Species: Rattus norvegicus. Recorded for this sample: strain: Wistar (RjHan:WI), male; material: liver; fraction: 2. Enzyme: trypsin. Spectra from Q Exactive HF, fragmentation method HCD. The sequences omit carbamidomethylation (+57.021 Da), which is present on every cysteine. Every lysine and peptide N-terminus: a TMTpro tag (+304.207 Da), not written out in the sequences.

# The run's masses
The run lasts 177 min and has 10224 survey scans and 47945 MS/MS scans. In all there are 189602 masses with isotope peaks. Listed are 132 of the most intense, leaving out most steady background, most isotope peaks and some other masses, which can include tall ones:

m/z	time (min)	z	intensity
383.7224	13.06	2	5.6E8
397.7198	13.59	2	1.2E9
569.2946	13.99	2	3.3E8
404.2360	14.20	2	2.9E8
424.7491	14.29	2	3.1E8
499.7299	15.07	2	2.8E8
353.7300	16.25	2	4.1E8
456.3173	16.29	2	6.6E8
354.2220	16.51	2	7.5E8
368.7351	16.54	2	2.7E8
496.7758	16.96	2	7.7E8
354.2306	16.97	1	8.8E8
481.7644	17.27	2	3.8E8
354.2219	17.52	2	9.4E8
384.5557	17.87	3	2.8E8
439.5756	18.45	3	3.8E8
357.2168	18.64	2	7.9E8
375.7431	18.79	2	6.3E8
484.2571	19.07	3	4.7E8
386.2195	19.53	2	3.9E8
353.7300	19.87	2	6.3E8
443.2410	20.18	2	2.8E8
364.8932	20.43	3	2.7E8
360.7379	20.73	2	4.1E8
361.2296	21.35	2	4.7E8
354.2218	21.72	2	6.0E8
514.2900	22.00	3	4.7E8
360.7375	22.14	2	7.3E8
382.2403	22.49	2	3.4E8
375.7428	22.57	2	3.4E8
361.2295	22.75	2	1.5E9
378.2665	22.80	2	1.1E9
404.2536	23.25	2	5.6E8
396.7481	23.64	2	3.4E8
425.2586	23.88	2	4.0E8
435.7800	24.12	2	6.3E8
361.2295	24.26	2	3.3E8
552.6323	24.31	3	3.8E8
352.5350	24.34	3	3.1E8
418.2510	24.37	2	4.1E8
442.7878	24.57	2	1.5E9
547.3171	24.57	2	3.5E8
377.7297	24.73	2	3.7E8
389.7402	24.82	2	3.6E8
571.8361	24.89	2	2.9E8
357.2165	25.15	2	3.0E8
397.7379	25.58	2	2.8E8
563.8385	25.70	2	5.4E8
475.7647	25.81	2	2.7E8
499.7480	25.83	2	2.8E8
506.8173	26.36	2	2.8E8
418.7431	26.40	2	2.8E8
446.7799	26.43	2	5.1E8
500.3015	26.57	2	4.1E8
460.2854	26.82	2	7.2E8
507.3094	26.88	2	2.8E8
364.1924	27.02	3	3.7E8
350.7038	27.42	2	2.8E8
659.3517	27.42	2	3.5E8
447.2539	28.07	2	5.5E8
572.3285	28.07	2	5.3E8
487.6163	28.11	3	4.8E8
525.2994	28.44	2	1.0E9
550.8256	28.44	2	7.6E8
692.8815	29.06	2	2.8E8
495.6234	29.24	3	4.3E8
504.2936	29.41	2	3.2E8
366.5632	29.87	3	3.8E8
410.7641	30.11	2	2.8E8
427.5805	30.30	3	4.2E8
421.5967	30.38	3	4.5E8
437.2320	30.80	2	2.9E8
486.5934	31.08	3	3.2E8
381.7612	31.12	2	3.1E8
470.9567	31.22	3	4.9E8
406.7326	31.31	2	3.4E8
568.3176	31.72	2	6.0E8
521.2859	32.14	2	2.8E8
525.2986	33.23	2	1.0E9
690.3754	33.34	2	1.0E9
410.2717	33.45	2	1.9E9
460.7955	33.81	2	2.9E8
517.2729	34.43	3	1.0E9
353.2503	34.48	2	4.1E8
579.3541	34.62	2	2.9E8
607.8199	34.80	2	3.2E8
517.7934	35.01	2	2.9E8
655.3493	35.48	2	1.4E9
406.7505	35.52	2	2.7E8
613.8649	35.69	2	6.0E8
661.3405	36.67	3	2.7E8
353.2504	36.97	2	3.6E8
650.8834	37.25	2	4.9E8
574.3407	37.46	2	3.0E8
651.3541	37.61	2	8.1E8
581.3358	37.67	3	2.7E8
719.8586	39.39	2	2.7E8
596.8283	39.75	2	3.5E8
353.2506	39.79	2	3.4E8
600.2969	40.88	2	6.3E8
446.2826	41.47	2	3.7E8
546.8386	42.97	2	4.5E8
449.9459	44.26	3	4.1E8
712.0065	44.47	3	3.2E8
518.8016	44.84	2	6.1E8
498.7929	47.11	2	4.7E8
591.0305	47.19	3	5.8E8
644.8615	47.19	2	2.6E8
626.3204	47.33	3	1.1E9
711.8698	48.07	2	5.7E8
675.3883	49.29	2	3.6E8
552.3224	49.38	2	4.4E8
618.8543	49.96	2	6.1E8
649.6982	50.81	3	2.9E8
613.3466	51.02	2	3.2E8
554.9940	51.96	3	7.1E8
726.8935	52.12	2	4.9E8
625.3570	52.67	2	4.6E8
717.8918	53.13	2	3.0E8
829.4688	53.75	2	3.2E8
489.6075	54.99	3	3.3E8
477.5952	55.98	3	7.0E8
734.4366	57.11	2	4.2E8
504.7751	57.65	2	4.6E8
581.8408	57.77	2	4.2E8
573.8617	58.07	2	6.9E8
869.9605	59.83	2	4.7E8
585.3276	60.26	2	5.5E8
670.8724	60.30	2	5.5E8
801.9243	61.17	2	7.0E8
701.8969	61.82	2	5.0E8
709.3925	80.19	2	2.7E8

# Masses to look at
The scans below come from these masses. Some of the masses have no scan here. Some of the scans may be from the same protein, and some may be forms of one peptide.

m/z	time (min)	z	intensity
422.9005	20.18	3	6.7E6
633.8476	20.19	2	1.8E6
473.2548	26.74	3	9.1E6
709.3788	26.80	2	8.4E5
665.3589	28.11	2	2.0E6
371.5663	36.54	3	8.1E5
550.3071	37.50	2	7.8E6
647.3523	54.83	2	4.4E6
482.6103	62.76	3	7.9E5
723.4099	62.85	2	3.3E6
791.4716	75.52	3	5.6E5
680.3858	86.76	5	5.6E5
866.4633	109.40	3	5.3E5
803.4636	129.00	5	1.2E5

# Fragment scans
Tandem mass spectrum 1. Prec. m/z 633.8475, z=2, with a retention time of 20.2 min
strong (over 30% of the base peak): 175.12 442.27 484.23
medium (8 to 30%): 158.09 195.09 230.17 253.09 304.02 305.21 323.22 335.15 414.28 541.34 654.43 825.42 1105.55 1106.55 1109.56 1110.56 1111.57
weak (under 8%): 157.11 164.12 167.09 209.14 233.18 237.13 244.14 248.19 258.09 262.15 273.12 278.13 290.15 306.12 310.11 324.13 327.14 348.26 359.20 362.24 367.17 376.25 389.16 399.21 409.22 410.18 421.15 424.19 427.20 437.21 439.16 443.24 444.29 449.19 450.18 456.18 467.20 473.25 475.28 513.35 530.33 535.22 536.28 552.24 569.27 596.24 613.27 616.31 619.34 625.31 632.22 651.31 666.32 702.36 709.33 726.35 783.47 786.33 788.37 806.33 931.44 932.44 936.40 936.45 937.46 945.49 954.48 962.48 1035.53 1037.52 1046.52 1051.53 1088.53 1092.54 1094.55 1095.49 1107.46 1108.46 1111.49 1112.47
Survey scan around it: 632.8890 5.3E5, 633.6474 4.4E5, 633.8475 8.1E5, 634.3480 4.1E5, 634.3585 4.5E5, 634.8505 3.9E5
Candidate: HVLEGHDR
Confidence: 99%
Peak labels: y(1) (175.12), y(4) (484.23), b(1) (442.27), a(1) (414.28), b(2) (541.34), cleaved tag (305.21), y(1)-NH3 (158.09), y(7) (825.42), b(3) (654.43), y(4)-NH3 (467.20), y(2) (290.15), y(2)-NH3 (273.12), int. GHD (310.11), y(6) (726.35), int. EGHD (439.16), y(3)-NH3 (410.18), b(4) (783.47), a(2) (513.35), y(3) (427.20), int. EGH (324.13), y(5) (613.27), y(6)-NH3 (709.33), int. LEGH (437.21), y(5)-NH3 (596.24), y(1)-H2O (157.11), int. EGH-H2O (306.12)

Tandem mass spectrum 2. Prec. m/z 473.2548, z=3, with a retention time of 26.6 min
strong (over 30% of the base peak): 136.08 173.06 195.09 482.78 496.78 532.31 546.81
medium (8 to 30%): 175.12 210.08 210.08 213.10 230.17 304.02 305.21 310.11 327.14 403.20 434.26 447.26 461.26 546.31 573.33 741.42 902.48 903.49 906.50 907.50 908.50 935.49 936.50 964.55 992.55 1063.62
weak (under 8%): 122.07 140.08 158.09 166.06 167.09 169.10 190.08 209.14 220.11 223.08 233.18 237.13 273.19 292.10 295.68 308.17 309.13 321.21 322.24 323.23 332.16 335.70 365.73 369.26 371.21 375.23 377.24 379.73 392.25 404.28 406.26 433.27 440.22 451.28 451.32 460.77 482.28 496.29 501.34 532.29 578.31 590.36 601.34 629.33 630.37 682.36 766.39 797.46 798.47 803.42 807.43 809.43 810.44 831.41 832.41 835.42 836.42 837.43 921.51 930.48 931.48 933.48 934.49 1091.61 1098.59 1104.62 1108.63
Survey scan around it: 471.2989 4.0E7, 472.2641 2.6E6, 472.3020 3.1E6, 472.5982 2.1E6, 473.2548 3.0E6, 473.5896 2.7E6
Candidate: ERPAYAVHGN
Confidence: 99%
Peak labels: b(6)++ (496.78), y(2)-NH3 (173.06), immonium Y (136.08), b(7)++ 13C (546.81), b(6) (992.55), b(5)++ (461.26), b(7)++ (546.31), cleaved tag (305.21), a(6) (964.55), y(3) (327.14), b(2)-NH3 (573.33), b(4)-NH3 (741.42), a(7) (1063.62), b(1) (434.26), y(3)-NH3 (310.11), int. PAYA (403.20), b(3)-NH3++ (335.70), y(2) (190.08), b(2)++ (295.68), int. PAY (332.16), b(5) (921.51), b(4)++ (379.73), b(4)-NH3++ (371.21), b(7) (1091.61), int. AVH (308.17), a(1) (406.26), y(3)-H2O (309.13), b(2) (590.36)

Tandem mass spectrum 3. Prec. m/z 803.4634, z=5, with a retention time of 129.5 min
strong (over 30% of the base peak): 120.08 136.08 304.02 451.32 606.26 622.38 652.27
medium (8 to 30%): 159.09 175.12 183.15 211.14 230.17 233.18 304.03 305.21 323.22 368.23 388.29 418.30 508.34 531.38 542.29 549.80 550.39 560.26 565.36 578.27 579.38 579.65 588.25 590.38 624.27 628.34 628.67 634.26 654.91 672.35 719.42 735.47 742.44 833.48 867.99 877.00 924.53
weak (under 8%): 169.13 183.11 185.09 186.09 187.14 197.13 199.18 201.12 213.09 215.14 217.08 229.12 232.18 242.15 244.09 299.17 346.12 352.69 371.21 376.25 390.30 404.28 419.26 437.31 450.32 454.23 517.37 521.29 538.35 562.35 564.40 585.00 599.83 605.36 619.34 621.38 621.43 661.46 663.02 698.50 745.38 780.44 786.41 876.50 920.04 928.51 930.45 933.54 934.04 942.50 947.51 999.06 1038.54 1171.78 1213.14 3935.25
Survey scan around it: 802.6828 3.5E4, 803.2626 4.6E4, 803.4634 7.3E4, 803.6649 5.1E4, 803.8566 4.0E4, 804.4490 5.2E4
Candidate: LLESKEELDSLMTDETIANVPILILGNK with an M+2 precursor
Confidence: 98%
Peak labels: y(1) (451.32), y(3) (622.38), cleaved tag (305.21), b(7)++ (719.42), b(9)++ (833.48), y(4) (735.47), b(10)++ (877.00), b(10)-H2O++ (867.99), y(2) (565.36), b(6)++ (654.91), b(11)-H2O++ (924.53), b(1) (418.30), b(5)++ (590.38), b(2) (531.38), b(11)++ 13C (934.04), b(16)-H2O++ (1213.14), int. TDE (346.12), y(8) (1171.78), b(11)++ (933.54), y(3)-NH3 (605.36), b(12)++ (999.06), a(1) (390.30), int. IAN (299.17), int. PILI (437.31)

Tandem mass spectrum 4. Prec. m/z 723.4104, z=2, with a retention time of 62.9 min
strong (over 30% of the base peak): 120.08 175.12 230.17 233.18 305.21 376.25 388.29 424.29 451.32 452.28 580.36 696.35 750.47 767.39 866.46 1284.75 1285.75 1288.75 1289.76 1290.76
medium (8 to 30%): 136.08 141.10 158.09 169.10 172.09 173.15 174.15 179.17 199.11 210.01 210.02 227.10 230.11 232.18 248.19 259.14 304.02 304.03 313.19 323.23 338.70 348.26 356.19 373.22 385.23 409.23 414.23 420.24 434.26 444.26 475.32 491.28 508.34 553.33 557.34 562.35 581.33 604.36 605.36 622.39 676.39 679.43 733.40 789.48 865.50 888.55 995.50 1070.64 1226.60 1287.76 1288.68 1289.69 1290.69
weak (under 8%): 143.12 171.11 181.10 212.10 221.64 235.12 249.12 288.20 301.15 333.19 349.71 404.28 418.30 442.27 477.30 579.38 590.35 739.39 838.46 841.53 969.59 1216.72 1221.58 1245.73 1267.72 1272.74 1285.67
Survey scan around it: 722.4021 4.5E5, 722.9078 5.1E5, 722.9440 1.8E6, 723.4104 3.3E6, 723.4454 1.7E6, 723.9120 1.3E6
Candidate: FEDAVEK
Confidence: 99%
Peak labels: b(3) (696.35), cleaved tag (305.21), y(1) (451.32), b(4) (767.39), b(1) (452.28), immonium F (120.08), y(2) (580.36), b(5) (866.46), y(4) (750.47), a(1) (424.29), b(6) (995.50), y(3) (679.43), b(2) (581.33), y(5) (865.50), y(2)-H2O (562.35), a(2) (553.33), a(4) (739.39), a(5) (838.46)
Probably mixed in: ATQALVLAPTR (2+, m/z 722.94): y(1) (175.12), y(3) (373.22), y(4) (444.26), b(2) (477.30), y(5) (557.34), b(3) (605.36), b(4) (676.39), b(5) (789.48), b(6) (888.55)

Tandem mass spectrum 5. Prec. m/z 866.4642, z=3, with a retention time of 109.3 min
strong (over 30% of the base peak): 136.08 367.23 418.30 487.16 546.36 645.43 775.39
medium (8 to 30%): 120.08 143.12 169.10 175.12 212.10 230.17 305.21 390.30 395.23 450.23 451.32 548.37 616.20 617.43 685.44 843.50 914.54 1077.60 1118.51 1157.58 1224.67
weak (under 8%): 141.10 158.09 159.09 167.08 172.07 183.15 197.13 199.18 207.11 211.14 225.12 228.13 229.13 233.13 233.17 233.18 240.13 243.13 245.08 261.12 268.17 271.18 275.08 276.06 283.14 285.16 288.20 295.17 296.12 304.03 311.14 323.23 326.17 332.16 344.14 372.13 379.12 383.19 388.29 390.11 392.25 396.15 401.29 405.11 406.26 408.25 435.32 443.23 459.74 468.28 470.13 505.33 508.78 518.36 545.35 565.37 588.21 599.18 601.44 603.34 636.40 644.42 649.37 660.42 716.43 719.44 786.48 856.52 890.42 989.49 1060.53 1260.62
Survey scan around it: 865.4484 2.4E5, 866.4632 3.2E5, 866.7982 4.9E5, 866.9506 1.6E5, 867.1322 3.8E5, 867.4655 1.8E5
Candidate: IQVPNCDEIFYAGTGNLLLR
Confidence: 99%
Peak labels: b(3) (645.43), b(2) (546.36), b(1) (418.30), immonium Y (136.08), int. PNCD (487.16), y(8) (843.50), immonium F (120.08), y(1) (175.12), y(9) (914.54), int. PNCDE (616.20), a(3) (617.43), int. PN (212.10), cleaved tag (305.21), y(10) (1077.60), y(11) (1224.67), a(1) (390.30), y(6) (685.44), int. CDE (405.11), b(5) (856.52), int. FY-CO (283.14), int. PNC (372.13), b(8) (1260.62), y(2) (288.20), y(7) (786.48), int. CD (276.06), int. VP (197.13), int. DE (245.08), y(3) (401.29), y(1)-NH3 (158.09), a(2) (518.36), int. GNL (285.16), y(2)-NH3 (271.18), int. EI-H2O (225.12), int. EI (243.13), int. NCD (390.11), int. FY (311.14), int. GN (172.07), int. NC (275.08), int. QV (228.13)

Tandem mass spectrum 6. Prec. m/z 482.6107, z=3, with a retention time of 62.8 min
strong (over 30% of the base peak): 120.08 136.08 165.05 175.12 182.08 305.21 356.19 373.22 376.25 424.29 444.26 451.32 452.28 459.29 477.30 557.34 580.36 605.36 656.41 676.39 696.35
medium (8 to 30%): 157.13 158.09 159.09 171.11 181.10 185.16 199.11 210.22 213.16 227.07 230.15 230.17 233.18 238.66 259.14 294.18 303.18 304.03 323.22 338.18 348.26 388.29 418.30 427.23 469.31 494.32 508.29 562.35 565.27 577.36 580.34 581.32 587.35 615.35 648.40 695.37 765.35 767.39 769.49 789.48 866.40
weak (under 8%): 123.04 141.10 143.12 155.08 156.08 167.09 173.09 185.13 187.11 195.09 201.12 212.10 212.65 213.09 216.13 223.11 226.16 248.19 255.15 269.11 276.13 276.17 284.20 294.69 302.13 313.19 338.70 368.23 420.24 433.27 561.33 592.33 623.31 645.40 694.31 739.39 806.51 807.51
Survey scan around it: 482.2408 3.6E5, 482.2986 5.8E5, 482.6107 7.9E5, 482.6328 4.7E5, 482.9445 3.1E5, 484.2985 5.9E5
The same neutral mass as scan 4, at another charge and at about the same time. The peaks in common include that scan's b(1), b(2), b(3), b(4), y(1) and y(2).
Candidate: FEDAVEK
Confidence: 98%
Peak labels: b(3) (696.35), b(1) (452.28), y(1) (451.32), cleaved tag (305.21), immonium F (120.08), a(1) (424.29), y(2) (580.36), b(4) (767.39), b(2) (581.32), y(2)-H2O (562.35), y(1)++ (226.16), a(4) (739.39)

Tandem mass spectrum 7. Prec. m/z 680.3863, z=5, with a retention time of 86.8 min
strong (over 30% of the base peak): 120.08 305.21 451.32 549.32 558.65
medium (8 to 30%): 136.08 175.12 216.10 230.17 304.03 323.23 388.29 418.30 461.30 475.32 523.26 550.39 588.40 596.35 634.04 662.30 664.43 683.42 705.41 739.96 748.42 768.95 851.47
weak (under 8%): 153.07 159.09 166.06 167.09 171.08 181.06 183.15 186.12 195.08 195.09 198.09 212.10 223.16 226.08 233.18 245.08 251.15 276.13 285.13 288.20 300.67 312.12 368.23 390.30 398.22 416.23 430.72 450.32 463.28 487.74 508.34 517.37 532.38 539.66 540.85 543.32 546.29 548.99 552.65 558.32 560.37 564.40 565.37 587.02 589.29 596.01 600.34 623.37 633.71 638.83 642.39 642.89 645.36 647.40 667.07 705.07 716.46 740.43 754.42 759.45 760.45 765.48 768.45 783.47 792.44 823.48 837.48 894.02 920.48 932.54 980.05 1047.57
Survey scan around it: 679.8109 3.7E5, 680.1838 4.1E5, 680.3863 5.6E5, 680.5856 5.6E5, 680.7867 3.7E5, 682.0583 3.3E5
Candidate: LGIQTDDKGHILVDEFQNTNVK with an M+1 precursor
Confidence: 99%
Peak labels: y(1) (451.32), immonium F (120.08), b(10)+++ (558.65), cleaved tag (305.21), b(9)++ (768.95), b(11)+++ (596.35), b(12)+++ (634.04), b(14)+++ (705.41), y(2) (550.39), b(2) (475.32), b(1) (418.30), y(3) (664.43), b(3) (588.40), b(15)+++ (748.42), int. NT (216.10), int. HI (251.15), b(10)++ (837.48), b(8)++ (740.43), b(13)+++ (667.07), b(4) (716.46), int. NT-H2O (198.09), y(3)-NH3 (647.40), int. DE (245.08), int. GH-CO (167.09), int. FQ (276.13), b(7) (1047.57), b(6) (932.54), a(1) (390.30), y(2)-H2O (532.38), b(11)++ (894.02), y(4) (765.48), int. GH (195.09), int. HI-CO (223.16)

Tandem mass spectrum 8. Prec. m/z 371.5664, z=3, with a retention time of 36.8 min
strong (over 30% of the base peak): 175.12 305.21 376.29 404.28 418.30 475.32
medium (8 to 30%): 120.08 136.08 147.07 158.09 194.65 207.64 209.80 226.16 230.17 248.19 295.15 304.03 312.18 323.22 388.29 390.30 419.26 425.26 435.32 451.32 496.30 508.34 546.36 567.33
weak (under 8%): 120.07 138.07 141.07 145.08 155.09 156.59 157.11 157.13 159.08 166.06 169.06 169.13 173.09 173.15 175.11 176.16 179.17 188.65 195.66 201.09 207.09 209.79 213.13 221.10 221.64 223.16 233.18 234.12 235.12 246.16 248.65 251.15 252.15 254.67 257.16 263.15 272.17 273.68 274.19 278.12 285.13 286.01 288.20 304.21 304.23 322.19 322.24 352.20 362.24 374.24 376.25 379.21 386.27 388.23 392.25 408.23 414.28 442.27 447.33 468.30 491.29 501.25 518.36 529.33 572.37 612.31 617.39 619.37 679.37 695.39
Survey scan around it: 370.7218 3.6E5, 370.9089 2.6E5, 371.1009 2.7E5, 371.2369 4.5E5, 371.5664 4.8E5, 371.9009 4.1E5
Candidate: LQAAIHR
Confidence: 99%
Peak labels: cleaved tag (305.21), y(1) (175.12), b(1) (418.30), y(2) (312.18), y(1)-NH3 (158.09), y(3) (425.26), y(4) (496.30), a(1) (390.30), b(2) (546.36), y(2)-NH3 (295.15), y(5) (567.33), int. AIH (322.19), y(3)++ (213.13), y(2)++ (156.59), b(3) (617.39), y(1)-H2O (157.11), y(3)-NH3 (408.23), a(2) (518.36), y(6) (695.39), y(4)++ (248.65), b(2)-NH3 (529.33)

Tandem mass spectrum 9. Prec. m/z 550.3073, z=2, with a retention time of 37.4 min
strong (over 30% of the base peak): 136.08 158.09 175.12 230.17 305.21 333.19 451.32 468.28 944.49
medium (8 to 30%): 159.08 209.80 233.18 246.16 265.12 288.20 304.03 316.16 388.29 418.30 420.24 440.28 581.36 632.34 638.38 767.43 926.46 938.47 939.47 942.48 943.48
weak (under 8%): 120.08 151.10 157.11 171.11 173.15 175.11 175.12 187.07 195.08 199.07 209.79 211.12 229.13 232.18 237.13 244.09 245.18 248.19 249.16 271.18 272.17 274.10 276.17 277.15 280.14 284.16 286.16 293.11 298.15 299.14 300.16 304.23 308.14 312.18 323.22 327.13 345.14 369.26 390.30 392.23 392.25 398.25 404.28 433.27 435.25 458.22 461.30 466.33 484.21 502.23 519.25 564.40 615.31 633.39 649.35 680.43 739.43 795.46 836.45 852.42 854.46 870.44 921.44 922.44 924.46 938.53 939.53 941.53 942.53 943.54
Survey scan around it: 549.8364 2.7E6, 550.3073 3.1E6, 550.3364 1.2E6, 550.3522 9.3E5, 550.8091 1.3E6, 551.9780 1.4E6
Candidate: YIGESAR
Confidence: 99%
Peak labels: y(1) (175.12), cleaved tag (305.21), immonium Y (136.08), y(3) (333.19), y(1)-NH3 (158.09), b(1) (468.28), b(2) (581.36), y(3)-NH3 (316.16), b(3) (638.38), y(2) (246.16), b(4) (767.43), a(1) (440.28), y(6) (632.34), y(2)-NH3 (229.13), y(5) (519.25), y(6)-NH3 (615.31), y(5)-NH3 (502.23), b(5) (854.46), int. GES (274.10), int. GESA (345.14), y(1)-H2O (157.11), a(4) (739.43), int. IGE (300.16), b(5)-H2O (836.45)

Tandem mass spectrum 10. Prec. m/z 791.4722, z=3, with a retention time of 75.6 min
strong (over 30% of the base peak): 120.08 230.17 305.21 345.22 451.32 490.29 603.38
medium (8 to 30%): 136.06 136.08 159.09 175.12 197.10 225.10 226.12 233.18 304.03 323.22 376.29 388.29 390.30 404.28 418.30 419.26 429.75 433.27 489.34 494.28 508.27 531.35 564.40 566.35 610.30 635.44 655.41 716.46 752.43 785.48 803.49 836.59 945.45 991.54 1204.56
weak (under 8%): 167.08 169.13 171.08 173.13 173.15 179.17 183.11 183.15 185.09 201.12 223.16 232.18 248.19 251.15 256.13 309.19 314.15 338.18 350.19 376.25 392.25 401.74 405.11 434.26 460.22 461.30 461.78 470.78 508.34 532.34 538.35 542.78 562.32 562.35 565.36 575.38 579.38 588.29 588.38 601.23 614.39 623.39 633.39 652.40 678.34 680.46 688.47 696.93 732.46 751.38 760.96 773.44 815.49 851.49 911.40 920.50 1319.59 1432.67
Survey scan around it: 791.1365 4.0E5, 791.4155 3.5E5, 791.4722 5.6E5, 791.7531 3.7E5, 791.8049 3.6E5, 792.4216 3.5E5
Candidate: VKPQPSFQVWDK with an M+1 precursor
Confidence: 99%
Peak labels: y(1) (451.32), cleaved tag (305.21), immonium F (120.08), b(1) (404.28), y(3) (752.43), b(4)++ (531.35), y(2) (566.35), a(1) (376.29), immonium W (159.09), b(2) (836.59), y(4) (851.49), b(6)++ (623.39), b(8)++ (760.96), int. QPSF (460.22), b(7)++ (696.93), b(6)-H2O++ (614.39)

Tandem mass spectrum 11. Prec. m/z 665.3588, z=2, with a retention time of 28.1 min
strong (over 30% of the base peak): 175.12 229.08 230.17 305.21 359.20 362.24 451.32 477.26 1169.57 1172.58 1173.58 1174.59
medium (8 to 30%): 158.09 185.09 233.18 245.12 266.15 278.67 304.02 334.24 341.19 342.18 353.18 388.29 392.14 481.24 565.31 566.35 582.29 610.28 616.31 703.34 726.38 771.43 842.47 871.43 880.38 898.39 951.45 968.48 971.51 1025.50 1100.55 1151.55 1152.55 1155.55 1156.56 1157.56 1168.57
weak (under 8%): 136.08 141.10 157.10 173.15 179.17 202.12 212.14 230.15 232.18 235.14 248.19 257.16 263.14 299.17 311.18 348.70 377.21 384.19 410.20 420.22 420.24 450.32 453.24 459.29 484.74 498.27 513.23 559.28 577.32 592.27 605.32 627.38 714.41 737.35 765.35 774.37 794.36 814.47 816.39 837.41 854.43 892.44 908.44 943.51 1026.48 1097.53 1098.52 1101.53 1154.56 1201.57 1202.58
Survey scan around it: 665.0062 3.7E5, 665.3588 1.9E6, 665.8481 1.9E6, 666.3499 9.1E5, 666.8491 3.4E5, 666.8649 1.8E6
Candidate: GPPASGAEPSR
Confidence: 99%
Peak labels: y(3) (359.20), y(1) (175.12), b(1) (362.24), cleaved tag (305.21), y(3)-NH3 (342.18), y(10) (968.48), int. PPA (266.15), int. PPASGA (481.24), y(7) (703.34), y(9) (871.43), y(2)-NH3 (245.12), y(1)-NH3 (158.09), y(10)-NH3 (951.45), b(6) (771.43), a(1) (334.24), b(8) (971.51), y(6) (616.31), y(3)-H2O (341.19), int. PPAS (353.18), b(7) (842.47), b(2) (459.29), int. PASGAE (513.23), b(4) (627.38), a(7) (814.47), int. PASGA (384.19), y(10)++ (484.74), y(5) (559.28), b(5) (714.41), int. PPASG (410.20), a(8) (943.51), y(8) (774.37)

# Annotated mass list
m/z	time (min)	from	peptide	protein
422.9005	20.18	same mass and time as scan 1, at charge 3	HVLEGHDR	Copa
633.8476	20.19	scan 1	HVLEGHDR	Copa
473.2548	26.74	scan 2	ERPAYAVHGN	Copa
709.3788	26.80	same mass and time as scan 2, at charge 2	ERPAYAVHGN	Copa
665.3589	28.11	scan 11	GPPASGAEPSR	Araf
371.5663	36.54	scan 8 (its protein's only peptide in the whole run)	LQAAIHR	Gfm2 (rests on one peptide)
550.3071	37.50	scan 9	YIGESAR	Psmc6
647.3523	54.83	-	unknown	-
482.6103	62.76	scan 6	FEDAVEK	Copa
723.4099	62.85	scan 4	FEDAVEK	Copa
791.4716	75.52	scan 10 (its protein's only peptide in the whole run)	VKPQPSFQVWDK with an M+1 precursor	St6gal1 (rests on one peptide)
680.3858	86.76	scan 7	LGIQTDDKGHILVDEFQNTNVK with an M+1 precursor	Gsr
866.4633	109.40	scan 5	IQVPNCDEIFYAGTGNLLLR	Copa
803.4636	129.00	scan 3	LLESKEELDSLMTDETIANVPILILGNK with an M+2 precursor	Sar1b

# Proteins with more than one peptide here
- Scans 1, 2, 4, 5 and 6: 4 peptides of Coatomer subunit alpha (Copa, G3V6T1). These scans cover residues 202-209, 325-334, 451-470 and 1025-1031 of its 1227 residues.